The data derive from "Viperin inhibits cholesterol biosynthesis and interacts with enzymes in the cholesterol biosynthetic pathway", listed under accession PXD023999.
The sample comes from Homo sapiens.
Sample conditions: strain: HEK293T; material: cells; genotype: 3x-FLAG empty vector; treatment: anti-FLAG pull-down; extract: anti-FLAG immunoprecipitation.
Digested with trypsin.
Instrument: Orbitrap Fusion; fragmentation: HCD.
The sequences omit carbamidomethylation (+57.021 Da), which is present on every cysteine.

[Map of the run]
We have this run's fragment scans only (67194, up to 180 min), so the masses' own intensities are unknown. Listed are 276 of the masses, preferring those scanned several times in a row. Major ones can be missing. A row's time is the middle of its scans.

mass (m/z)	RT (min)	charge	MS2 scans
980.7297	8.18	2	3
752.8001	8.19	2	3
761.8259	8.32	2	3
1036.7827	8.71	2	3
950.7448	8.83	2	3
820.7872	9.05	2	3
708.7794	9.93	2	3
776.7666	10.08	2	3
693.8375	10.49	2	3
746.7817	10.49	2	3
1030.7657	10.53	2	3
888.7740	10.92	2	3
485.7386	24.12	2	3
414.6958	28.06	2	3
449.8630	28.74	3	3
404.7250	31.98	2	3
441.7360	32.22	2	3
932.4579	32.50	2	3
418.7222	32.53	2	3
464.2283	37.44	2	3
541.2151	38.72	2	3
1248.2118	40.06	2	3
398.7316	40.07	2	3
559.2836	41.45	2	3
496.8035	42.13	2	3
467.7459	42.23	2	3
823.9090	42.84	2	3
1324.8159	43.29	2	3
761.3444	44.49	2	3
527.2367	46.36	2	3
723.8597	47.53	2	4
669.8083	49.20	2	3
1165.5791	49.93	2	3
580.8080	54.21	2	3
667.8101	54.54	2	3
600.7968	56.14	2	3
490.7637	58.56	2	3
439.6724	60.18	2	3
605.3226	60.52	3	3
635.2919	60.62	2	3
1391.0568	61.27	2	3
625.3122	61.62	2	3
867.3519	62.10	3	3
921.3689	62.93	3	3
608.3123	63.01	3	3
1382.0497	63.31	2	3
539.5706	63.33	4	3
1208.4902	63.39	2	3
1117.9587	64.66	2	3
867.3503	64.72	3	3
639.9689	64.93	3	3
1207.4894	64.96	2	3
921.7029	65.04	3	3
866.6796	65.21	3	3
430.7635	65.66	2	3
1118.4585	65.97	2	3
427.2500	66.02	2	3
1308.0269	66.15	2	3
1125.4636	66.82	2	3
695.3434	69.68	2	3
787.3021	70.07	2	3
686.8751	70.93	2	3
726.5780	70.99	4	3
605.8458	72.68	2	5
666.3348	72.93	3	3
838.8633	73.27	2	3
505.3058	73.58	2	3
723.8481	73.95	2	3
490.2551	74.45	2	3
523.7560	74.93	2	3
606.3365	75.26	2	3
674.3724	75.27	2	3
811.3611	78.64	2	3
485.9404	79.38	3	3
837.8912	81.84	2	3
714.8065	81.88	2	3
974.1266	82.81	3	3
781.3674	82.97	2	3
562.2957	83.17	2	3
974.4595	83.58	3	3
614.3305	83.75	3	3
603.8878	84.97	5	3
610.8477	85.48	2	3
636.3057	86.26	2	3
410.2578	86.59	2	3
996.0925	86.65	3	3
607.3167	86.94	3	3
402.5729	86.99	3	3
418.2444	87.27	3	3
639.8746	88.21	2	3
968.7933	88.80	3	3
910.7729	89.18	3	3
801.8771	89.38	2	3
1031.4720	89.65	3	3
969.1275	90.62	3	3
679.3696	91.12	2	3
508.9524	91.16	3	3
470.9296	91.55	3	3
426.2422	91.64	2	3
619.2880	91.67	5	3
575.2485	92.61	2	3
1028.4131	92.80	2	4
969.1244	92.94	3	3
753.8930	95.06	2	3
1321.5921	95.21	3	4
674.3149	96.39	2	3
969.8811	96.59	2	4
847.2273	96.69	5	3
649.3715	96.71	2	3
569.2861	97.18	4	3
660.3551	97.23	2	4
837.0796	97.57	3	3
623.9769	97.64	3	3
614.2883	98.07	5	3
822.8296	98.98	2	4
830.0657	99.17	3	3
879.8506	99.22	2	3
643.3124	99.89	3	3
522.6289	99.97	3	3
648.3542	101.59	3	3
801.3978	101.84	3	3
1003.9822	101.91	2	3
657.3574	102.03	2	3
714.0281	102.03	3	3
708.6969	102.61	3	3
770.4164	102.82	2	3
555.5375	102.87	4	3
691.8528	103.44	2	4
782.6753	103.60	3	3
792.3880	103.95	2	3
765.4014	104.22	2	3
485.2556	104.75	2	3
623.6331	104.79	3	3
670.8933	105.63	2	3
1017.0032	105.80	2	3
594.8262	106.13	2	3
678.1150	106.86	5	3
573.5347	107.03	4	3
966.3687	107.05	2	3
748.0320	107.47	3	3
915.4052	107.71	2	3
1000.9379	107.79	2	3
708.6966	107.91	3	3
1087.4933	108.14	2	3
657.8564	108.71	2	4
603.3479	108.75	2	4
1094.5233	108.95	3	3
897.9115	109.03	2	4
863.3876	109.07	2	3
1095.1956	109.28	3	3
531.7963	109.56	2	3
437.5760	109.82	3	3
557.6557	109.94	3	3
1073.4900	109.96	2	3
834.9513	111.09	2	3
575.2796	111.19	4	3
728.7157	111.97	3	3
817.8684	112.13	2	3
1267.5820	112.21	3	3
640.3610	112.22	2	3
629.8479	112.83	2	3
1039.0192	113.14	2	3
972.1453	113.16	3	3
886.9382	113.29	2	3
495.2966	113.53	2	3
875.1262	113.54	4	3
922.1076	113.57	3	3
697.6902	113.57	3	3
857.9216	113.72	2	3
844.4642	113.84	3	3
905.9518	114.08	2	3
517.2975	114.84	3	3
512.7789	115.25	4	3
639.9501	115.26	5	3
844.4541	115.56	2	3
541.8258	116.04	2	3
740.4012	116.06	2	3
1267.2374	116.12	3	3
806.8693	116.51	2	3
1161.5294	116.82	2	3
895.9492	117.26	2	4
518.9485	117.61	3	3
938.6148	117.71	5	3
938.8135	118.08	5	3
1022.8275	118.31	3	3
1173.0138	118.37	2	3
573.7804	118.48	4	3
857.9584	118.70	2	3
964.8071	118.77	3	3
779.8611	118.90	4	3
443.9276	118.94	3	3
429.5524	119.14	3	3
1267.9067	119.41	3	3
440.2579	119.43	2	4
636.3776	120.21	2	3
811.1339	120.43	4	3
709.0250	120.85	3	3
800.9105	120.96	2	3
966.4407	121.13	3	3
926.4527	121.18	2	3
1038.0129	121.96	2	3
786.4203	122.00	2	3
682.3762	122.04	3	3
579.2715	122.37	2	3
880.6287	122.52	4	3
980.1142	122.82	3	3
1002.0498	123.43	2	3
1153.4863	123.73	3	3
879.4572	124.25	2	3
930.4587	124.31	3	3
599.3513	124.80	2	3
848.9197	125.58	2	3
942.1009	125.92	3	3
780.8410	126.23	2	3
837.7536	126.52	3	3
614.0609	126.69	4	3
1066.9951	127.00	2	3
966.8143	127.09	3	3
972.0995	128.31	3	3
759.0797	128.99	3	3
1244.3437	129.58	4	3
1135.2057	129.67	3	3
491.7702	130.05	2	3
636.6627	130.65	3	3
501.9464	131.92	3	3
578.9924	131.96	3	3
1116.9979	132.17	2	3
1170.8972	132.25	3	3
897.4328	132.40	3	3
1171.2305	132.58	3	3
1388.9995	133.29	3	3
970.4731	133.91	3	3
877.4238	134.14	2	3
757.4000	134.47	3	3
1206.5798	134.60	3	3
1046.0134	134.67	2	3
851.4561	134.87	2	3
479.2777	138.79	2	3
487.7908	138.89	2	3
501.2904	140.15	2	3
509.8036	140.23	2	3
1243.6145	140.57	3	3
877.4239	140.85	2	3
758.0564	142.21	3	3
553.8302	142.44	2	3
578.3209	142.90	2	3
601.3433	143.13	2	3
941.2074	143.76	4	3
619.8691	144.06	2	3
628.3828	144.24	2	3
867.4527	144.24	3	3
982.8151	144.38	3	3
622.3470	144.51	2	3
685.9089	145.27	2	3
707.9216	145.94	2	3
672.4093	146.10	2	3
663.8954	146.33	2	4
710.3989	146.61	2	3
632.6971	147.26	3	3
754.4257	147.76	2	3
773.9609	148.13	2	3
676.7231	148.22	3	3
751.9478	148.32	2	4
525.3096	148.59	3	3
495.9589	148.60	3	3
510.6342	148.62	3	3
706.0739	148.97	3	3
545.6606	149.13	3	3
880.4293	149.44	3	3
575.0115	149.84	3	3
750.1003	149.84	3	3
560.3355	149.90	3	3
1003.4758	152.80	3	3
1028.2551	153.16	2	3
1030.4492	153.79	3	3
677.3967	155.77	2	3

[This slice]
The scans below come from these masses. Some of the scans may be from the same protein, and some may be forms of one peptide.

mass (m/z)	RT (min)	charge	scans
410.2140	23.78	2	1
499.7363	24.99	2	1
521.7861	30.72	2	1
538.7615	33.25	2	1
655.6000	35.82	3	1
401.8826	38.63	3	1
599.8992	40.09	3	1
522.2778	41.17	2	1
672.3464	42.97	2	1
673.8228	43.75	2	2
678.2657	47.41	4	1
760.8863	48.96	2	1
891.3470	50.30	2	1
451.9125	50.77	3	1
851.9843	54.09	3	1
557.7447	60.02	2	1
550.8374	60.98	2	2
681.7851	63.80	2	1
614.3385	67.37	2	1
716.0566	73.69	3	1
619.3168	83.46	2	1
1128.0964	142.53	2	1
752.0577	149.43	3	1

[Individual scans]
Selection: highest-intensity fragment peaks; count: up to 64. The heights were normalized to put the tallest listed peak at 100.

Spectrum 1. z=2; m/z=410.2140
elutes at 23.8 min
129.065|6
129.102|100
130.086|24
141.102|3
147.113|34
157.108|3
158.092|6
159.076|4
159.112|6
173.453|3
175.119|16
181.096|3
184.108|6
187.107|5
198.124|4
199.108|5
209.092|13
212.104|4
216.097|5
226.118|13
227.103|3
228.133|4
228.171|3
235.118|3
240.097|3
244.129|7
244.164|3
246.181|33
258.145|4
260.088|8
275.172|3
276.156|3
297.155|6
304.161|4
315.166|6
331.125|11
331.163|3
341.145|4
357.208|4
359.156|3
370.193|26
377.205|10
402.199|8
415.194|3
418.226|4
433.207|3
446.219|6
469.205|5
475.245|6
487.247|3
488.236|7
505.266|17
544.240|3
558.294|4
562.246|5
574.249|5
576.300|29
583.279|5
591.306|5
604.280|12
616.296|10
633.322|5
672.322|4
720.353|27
Matched peaks:
129.102	y1-H2O
130.086	y1-NH3
147.113	y1
216.097	internal-ASG
226.118	b2-H2O
227.103	b2-NH3
228.171	y2-H2O
244.129	b2
246.181	y2
260.088	internal-SGD
297.155	b3-H2O
315.166	b3
331.125	internal-ASGD
359.156	internal-SGDV
402.199	b4
418.226	y4
487.247	y5-H2O
488.236	y5-NH3
505.266	y5
574.249	b6
576.300	y6
Proposed sequence: DKASGDVK
Reliability: very strong
Other contenders: nothing close

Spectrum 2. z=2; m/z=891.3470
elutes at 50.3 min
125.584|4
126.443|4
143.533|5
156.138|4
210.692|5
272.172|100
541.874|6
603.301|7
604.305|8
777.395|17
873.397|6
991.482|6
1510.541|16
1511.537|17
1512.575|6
Matched peaks:
272.172	y2
873.397	y9
1510.541	b15
1511.537	b15 iso1
Proposed sequence: KDDGDSMCGGPGMSDPR
Reliability: weak
Other contenders: nothing close

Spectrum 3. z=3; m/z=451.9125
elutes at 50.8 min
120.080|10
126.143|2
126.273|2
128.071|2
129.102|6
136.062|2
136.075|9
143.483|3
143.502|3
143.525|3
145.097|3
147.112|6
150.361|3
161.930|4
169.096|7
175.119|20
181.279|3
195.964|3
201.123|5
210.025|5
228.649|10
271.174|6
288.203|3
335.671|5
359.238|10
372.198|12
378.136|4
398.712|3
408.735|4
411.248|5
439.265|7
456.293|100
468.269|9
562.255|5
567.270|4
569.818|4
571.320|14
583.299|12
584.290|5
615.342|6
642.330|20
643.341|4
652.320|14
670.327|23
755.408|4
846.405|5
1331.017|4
Matched peaks:
169.096	internal-PA
175.119	y1
201.123	internal-SI
228.649	y4++
271.174	y2-NH3
288.203	y2
335.671	b6++
359.238	y3
372.198	b3
439.265	y4-NH3
456.293	y4
569.818	y10++
571.320	y5
583.299	b5
642.330	a6
652.320	b6-H2O
670.327	b6
Proposed sequence: TNRPNSIDPALR
Reliability: very strong
Other contenders: nothing close

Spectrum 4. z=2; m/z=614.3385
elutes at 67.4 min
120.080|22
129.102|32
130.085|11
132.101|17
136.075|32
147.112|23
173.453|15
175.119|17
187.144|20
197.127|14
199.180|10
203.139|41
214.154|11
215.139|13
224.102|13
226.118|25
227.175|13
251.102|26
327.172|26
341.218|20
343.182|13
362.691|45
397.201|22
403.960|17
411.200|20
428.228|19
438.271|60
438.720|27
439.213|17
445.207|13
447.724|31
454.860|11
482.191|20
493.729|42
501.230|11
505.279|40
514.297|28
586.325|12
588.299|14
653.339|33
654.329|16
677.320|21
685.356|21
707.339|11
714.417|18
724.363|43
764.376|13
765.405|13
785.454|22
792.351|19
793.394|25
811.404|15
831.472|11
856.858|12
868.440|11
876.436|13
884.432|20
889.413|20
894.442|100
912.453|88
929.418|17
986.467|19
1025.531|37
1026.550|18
Matched peaks:
132.101	y1
203.139	y2
327.172	b7++
362.691	b8++
397.201	b9-H2O++
411.200	b5-NH3
428.228	b5
447.724	b10-H2O++
653.339	b7
707.339	b8-NH3
724.363	b8
793.394	b9-H2O
811.404	b9
894.442	b10-H2O
912.453	b10
1025.531	b11
Proposed sequence: KGAGNPQASTLAL
Reliability: very strong
Other contenders: nothing close

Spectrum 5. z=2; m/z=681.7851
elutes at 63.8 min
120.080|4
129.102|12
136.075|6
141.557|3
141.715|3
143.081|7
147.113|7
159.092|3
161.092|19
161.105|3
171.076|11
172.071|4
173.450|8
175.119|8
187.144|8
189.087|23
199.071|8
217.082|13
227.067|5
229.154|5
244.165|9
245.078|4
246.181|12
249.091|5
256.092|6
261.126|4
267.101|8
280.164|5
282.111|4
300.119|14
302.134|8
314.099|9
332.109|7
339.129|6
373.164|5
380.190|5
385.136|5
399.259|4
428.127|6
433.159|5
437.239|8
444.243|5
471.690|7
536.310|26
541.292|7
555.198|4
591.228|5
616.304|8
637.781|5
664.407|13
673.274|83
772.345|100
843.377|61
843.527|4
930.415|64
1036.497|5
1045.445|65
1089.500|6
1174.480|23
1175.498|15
Matched peaks: no ion series assigned
Proposed sequence: unidentified

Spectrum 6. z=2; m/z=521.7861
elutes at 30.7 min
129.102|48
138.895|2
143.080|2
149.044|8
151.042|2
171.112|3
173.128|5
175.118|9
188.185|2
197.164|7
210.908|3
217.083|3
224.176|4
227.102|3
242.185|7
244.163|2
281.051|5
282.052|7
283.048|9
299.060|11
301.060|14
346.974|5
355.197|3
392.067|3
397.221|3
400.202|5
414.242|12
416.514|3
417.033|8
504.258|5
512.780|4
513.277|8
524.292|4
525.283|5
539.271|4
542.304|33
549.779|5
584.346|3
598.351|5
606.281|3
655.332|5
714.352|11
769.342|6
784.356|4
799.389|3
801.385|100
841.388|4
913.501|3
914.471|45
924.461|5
Matched peaks:
143.080	internal-AA
175.118	y1
224.176	b2-H2O
242.185	b2
397.221	y4-NH3
414.242	y4
512.780	p-H2O++
513.277	p-NH3++
525.283	y5-NH3
542.304	y5
714.352	y7
784.356	y8-NH3
801.385	y8
914.471	y9
Proposed sequence: KLSGDQPAAR
Reliability: very strong
Other contenders: nothing close

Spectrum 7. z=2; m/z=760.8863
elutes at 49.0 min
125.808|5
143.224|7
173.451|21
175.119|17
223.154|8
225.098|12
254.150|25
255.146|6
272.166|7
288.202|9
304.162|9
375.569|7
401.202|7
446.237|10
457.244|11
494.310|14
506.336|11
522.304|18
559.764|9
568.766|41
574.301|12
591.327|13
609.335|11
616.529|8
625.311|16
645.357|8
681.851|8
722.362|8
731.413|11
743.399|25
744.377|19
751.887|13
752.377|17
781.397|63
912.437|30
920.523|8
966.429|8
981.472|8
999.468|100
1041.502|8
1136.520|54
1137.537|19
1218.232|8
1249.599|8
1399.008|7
Matched peaks:
175.119	y1
225.098	internal-HS
254.150	b3-H2O
255.146	y2-NH3
446.237	y4
494.310	a5
522.304	b5
559.764	y10-H2O++
568.766	y10++
591.327	b6-H2O
609.335	b6
625.311	b12++
681.851	y12++
722.362	b7-H2O
751.887	p-H2O++
752.377	p-NH3++
781.397	y7
912.437	y8
999.468	y9
1136.520	y10
1249.599	b12
Proposed sequence: ASLLHSMPTHSSPR
Reliability: very strong
Other contenders: nothing close

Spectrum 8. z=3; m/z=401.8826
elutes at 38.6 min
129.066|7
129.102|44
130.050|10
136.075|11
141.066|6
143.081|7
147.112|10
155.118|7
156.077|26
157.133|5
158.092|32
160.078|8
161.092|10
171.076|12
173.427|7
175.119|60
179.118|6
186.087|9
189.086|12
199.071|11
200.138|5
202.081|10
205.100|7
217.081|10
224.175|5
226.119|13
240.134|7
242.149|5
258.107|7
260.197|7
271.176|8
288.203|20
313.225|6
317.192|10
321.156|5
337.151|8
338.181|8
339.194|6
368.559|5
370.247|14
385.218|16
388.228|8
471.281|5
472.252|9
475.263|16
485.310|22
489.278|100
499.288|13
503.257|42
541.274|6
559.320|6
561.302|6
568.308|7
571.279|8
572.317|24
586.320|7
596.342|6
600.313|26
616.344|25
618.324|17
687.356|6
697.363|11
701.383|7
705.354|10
Matched peaks:
129.066	internal-AG
158.092	y1-NH3
175.119	y1
189.086	internal-ES-CO
199.071	internal-ES-H2O
202.081	internal-SN
217.081	internal-ES
224.175	b2-H2O
242.149	internal-LAG
258.107	internal-AGE
271.176	y2-NH3
288.203	y2
313.225	b3
370.247	b4
385.218	y3-NH3
472.252	y4-NH3
489.278	y4
499.288	b5
568.308	b6-H2O
586.320	b6
600.313	y5-H2O
618.324	y5
705.354	y6
Proposed sequence: KLAGESESNLR
Reliability: very strong
Other contenders: nothing close

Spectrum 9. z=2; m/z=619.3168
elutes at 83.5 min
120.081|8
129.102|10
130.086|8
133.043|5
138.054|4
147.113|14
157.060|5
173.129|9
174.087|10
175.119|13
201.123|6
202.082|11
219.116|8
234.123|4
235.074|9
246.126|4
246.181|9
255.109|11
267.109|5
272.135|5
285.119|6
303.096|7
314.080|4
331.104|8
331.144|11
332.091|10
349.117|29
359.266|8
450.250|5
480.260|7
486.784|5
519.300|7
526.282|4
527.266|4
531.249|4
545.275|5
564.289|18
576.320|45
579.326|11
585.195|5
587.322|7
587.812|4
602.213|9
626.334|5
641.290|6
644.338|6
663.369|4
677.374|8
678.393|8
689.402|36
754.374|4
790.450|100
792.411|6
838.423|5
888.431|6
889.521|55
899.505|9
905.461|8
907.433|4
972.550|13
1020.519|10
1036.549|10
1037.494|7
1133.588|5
Matched peaks:
129.102	y1-H2O
130.086	y1-NH3
133.043	imm. C(cam)
147.113	y1
246.181	y2
331.144	internal-LGC
359.266	y3
519.300	y4
576.320	y5
689.402	y6
790.450	y7
Proposed sequence: GTASMTLGCLVK
Reliability: very strong
Other contenders: nothing close

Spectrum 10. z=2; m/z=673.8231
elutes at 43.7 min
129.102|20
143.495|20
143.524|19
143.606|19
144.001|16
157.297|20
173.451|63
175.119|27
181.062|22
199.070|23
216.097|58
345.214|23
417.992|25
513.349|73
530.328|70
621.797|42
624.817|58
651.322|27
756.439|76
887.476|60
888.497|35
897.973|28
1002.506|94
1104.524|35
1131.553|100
Matched peaks:
175.119	y1
199.070	b2-NH3
216.097	b2
513.349	y4
621.797	y10-NH3++
756.439	y6
887.476	y7
1002.506	y8
1131.553	y9
Proposed sequence: SQEDMNEPLKR
Reliability: very strong
Other contenders: nothing close

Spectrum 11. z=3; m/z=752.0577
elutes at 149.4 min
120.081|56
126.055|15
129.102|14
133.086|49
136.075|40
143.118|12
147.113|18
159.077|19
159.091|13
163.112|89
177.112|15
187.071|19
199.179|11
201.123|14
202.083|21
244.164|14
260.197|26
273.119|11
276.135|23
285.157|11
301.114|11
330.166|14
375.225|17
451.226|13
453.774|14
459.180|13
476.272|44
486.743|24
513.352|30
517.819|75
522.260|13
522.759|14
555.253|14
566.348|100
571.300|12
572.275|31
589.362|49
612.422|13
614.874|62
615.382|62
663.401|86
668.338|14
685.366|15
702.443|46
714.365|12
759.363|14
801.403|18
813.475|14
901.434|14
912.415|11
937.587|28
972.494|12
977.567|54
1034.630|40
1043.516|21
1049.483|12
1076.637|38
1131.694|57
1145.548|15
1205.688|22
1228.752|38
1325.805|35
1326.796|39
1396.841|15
Matched peaks:
120.081	imm. F
129.102	y1-H2O
136.075	imm. Y
147.113	y1
159.077	a2
187.071	b2
260.197	y2
273.119	a3
301.114	b3
330.166	internal-LTD
375.225	y3
459.180	b5
476.272	y4
572.275	b6
589.362	y5
702.443	y6
813.475	y7-NH3
977.567	y8
1049.483	b10
1076.637	y9
1205.688	y10
Proposed sequence: DANSALLSNYEVFQLLTDLK
Reliability: very strong
Other contenders: nothing close
Likely interfering peptide: GSSGASVAAAAAAAVAVVESMVTATEVAPPPPPVEVPIRK (5+, m/z 751.81): y4 513.352, y5 612.422, b10 759.363, b12 901.434, y8 937.587, y9 1034.630, b14 1043.516, y10 1131.694, y13 1396.841

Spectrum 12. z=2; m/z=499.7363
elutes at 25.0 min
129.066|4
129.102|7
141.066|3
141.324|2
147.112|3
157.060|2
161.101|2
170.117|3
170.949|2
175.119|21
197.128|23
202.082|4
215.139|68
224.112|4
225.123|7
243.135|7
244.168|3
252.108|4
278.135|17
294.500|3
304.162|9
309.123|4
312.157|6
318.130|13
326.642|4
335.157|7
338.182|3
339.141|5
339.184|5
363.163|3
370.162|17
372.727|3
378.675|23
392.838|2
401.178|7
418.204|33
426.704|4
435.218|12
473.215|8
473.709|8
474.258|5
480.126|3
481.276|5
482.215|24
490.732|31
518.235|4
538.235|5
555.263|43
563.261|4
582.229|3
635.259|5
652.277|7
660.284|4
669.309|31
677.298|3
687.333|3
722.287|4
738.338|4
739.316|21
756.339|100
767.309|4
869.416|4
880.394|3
Matched peaks:
175.119	y1
202.082	internal-SN
215.139	a2
225.123	b2-H2O
243.135	b2
252.108	internal-NH
278.135	y4++
304.162	y2
312.157	b3-H2O
326.642	y5-NH3++
335.157	y5++
339.141	internal-SNH
370.162	y6-NH3++
378.675	y6++
401.178	y3-NH3
418.204	y3
426.704	y7-NH3++
435.218	y7++
490.732	p-H2O++
538.235	y4-NH3
555.263	y4
563.261	b5-H2O
652.277	y5-NH3
669.309	y5
677.298	b6-H2O
738.338	y6-H2O
739.316	y6-NH3
756.339	y6
869.416	y7
Proposed sequence: ELSNHNER
Reliability: very strong
Other contenders: nothing close

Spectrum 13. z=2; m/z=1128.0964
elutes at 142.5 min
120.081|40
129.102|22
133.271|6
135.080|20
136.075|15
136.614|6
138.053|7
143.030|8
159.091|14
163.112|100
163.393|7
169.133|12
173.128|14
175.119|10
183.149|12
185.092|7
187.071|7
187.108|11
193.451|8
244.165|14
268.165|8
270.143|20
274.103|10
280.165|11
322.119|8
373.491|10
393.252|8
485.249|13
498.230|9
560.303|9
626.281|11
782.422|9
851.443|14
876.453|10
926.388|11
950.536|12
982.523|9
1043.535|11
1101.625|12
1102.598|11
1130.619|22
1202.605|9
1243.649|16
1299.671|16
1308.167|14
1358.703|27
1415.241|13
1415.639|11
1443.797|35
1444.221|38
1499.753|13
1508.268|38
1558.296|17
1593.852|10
Matched peaks: no ion series assigned
Proposed sequence: unassigned

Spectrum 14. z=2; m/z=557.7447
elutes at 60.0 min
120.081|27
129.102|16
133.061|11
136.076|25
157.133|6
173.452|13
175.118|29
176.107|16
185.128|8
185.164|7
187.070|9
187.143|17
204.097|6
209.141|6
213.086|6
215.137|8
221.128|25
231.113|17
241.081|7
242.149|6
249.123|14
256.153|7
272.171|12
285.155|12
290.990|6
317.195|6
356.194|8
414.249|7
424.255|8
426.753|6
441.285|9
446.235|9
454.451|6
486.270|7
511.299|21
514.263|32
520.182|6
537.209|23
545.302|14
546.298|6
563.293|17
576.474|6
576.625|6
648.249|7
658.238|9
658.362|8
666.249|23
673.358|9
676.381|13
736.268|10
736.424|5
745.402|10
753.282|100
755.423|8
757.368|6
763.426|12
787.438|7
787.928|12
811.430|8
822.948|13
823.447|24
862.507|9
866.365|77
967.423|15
Matched peaks:
120.081	imm. F
175.118	y1
187.143	internal-TI-CO
215.137	internal-TI
221.128	a2
231.113	b2-H2O
249.123	b2
520.182	y4-NH3
537.209	y4
666.249	y5
753.282	y6
866.365	y7
Proposed sequence: FTISESCDR
Reliability: very strong
Other contenders: nothing close

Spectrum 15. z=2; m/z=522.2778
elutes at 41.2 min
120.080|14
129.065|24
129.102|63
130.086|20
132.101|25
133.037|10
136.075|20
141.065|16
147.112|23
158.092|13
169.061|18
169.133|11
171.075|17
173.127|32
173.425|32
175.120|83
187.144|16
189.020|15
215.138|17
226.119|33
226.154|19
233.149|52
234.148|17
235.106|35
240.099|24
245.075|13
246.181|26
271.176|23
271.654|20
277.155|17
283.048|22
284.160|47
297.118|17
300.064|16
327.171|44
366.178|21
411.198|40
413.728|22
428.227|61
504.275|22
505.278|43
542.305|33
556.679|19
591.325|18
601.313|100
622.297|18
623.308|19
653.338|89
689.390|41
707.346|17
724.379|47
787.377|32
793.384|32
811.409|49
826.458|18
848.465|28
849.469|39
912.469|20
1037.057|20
Against scan 4, the neutral mass is about 184.12 Da lighter. Recurring here: that scan's b5, b7, b7++, b8, b9, b10 and y1.
Matched peaks:
132.101	y1
215.138	y2-H2O
233.149	y2
327.171	b7++
411.198	b5-NH3
428.227	b5
653.338	b7
707.346	b8-NH3
724.379	b8
793.384	b9-H2O
811.409	b9
912.469	b10
Proposed sequence: KGAGNPQASTL
Reliability: very strong
Other contenders: nothing close

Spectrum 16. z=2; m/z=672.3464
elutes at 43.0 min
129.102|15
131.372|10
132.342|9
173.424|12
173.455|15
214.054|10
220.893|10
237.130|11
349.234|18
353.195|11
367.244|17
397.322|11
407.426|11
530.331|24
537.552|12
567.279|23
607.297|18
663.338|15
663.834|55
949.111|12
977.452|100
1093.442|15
Matched peaks:
349.234	b3-H2O
367.244	b3
567.279	y10++
607.297	y11-NH3++
663.338	p-H2O++
663.834	p-NH3++
977.452	y9
Proposed sequence: IPRPSVSQGCSR
Reliability: weak
Other contenders: nothing close

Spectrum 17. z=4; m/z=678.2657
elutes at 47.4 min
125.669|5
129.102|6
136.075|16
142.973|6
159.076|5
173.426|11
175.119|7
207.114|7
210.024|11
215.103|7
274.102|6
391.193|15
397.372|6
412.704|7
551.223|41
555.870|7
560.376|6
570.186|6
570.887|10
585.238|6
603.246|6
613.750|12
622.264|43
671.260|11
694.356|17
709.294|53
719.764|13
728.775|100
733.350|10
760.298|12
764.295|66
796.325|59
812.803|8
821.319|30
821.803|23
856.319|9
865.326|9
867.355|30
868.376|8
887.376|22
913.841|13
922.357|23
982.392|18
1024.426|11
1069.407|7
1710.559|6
Matched peaks:
136.075	imm. Y
159.076	internal-AS
175.119	y1
274.102	internal-SDA
391.193	y3
551.223	y4
613.750	b10++
622.264	y5
671.260	b11++
709.294	y6
719.764	b12-H2O++
728.775	b12++
764.295	b13++
796.325	y7
812.803	b14-NH3++
821.319	b14++
856.319	b15-NH3++
867.355	y8
887.376	b7
913.841	b16-NH3++
922.357	b16++
982.392	y9
1024.426	b8
1069.407	y10
Proposed sequence: RYESYGMHSDDDANSDASSACSER
Reliability: very strong
Other contenders: nothing close

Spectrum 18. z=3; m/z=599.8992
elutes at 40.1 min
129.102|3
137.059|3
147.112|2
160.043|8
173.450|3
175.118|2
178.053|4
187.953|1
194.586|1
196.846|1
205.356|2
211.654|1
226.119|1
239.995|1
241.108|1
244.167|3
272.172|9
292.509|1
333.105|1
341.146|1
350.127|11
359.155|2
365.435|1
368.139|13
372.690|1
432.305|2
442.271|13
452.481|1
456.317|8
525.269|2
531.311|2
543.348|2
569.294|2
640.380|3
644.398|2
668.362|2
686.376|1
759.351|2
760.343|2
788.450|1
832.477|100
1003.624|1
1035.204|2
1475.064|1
Matched peaks:
175.118	y1
226.119	b2-H2O
272.172	y2
341.146	b3-H2O
359.155	b3
759.351	y7
Proposed sequence: KDDGDSM[+15.9949]CGGPGMSDPR
Reliability: strong
Other contenders: KDDGDSMCGGPGM[+15.9949]SDPR (very weak)
Localization is not certain.

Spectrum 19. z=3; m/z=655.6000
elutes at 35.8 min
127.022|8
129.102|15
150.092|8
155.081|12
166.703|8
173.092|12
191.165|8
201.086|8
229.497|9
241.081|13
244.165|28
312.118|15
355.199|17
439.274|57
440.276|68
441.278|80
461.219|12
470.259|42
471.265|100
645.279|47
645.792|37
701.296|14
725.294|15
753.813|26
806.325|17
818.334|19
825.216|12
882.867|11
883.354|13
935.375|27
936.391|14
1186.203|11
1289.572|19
Matched peaks:
129.102	y1-H2O
173.092	a2
201.086	b2
244.165	y2
312.118	b3-H2O
355.199	internal-PEK
461.219	y4
645.279	y11++
701.296	y6-H2O
725.294	y12++
753.813	y13++
806.325	y7
818.334	y14++
882.867	y15++
935.375	y8
1289.572	y11
Proposed sequence: EAEEGCPEKESEEGCPK
Reliability: very strong
Other contenders: nothing close

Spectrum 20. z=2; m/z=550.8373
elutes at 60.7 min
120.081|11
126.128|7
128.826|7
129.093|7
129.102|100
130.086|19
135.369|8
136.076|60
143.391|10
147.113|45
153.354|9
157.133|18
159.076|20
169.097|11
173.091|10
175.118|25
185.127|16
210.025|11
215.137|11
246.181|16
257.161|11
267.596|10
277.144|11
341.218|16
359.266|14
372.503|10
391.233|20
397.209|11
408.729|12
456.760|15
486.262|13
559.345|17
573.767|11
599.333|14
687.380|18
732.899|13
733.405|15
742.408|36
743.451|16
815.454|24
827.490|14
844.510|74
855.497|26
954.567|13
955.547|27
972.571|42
Matched peaks:
129.102	y1-H2O
130.086	y1-NH3
147.113	y1
246.181	y2
257.161	b2
827.490	y7-NH3
844.510	y7
855.497	b7
954.567	b8
955.547	y8-NH3
972.571	y8
Proposed sequence: KQEIKVEVK
Reliability: strong
Other contenders: nothing close

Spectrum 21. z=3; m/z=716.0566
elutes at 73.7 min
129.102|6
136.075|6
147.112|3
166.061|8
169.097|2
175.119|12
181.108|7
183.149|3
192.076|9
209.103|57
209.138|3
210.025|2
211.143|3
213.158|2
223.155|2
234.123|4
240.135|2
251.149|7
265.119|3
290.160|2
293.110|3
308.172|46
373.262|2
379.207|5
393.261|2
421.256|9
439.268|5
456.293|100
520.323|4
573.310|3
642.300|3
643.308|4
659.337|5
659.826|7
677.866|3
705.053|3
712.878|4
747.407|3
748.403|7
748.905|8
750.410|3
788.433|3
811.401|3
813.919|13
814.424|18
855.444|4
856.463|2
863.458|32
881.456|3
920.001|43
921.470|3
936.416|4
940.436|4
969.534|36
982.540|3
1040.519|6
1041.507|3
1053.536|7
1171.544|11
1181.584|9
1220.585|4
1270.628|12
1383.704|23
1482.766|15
Matched peaks:
169.097	internal-PA
175.119	y1
181.108	a2
209.103	b2
213.158	internal-VI
290.160	b3-H2O
308.172	b3
393.261	a4
421.256	b4
439.268	y4-NH3
456.293	y4
520.323	b5
712.878	y13++
748.403	y14++
748.905	y14++ iso1
788.433	b15++
813.919	y15++
814.424	y15++ iso1
863.458	y16++
920.001	y17++
921.470	b18-NH3++
969.534	y18++
982.540	y9
Proposed sequence: AHVIVMAATNRPNSIDPALR
Reliability: very strong
Other contenders: nothing close
Likely interfering peptide: IHQIEYAMEAVK (2+, m/z 716.37): y1 147.112, b2 251.149, b3 379.207, y7 811.401, y9 1053.536, y10 1181.584

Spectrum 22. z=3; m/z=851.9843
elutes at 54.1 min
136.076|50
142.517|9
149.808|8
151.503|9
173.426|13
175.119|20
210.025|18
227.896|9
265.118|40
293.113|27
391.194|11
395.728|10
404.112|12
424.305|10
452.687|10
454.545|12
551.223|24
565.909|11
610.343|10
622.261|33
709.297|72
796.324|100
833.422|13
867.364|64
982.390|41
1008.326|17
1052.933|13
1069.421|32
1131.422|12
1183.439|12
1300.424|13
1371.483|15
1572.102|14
Against scan 17, this peptide measures about 156.10 Da lighter. Recurring here: scan 17's y3, y4, y5, y6, y7, y8, y9 and y10.
Matched peaks:
136.076	imm. Y
175.119	y1
265.118	a2
293.113	b2
391.194	y3
551.223	y4
622.261	y5
709.297	y6
796.324	y7
867.364	y8
982.390	y9
1069.421	y10
1131.422	y21++
1371.483	b12
Proposed sequence: YESYGMHSDDDANSDASSACSER
Reliability: very strong
Other contenders: nothing close

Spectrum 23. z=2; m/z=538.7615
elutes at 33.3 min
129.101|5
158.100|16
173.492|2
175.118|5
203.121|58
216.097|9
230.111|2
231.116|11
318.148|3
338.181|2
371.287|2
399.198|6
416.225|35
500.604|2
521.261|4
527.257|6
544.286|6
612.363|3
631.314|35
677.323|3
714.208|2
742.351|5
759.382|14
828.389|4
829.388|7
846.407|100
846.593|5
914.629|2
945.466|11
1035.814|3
Matched peaks:
175.118	y1
203.121	a2
216.097	internal-SQ
231.116	b2
318.148	b3
399.198	y4-NH3
416.225	y4
527.257	y5-NH3
544.286	y5
631.314	y6
742.351	y7-NH3
759.382	y7
828.389	y8-H2O
829.388	y8-NH3
846.407	y8
945.466	y9
Proposed sequence: MVSQSQPGSR
Reliability: very strong
Other contenders: nothing close

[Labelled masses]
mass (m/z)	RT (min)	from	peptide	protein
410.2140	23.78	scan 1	DKASGDVK	TCOF1
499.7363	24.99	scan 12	ELSNHNER	CLASP2 (or a close relative)
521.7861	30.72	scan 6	KLSGDQPAAR	TCOF1
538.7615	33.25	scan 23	MVSQSQPGSR	CLASP2
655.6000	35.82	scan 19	EAEEGCPEKESEEGCPK	HTATSF1
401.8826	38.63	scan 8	KLAGESESNLR	VCP
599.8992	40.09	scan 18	KDDGDSM[+15.9949]CGGPGMSDPR (site uncertain)	CLASP2
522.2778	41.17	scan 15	KGAGNPQASTL	TCOF1
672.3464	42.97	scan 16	IPRPSVSQGCSR (uncertain)	CLASP2, if the peptide is right
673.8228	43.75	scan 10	SQEDMNEPLKR	CLASP2
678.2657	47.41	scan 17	RYESYGMHSDDDANSDASSACSER	CLASP2
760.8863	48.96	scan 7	ASLLHSMPTHSSPR	CLASP2
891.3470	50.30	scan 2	KDDGDSMCGGPGMSDPR (uncertain)	CLASP2, if the peptide is right
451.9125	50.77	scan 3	TNRPNSIDPALR	VCP
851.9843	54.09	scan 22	YESYGMHSDDDANSDASSACSER	CLASP2
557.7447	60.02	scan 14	FTISESCDR	TLE4
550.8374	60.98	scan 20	KQEIKVEVK	EPB41L2
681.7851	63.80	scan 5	no label	-
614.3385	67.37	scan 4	KGAGNPQASTLAL	TCOF1
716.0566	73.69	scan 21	AHVIVMAATNRPNSIDPALR	VCP
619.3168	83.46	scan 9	GTASMTLGCLVK	-
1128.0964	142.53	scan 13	no label	-
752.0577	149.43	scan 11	DANSALLSNYEVFQLLTDLK	CRCP

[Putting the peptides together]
- Scans 1, 4, 6 and 15: 4 peptides of Treacle protein (TCOF1, Q13428). These scans cover residues 1279-1291, 1348-1357 and 1393-1400 of its 1488 residues.
- Scans 3, 8 and 21: 3 peptides of Transitional endoplasmic reticulum ATPase (VCP, P55072). These scans cover residues 277-287 and 339-358 of its 806 residues.
- Scans 7, 10, 12, 17, 18, 22 and 23: 7 peptides of CLIP-associating protein 2 (CLASP2, O75122). These scans cover residues 451-460, 613-636, 955-965, 969-985, 1002-1015 and 1066-1073 of its 1294 residues. 1 of the peptides could also come from a close relative. Scans 2 and 16 may belong here too.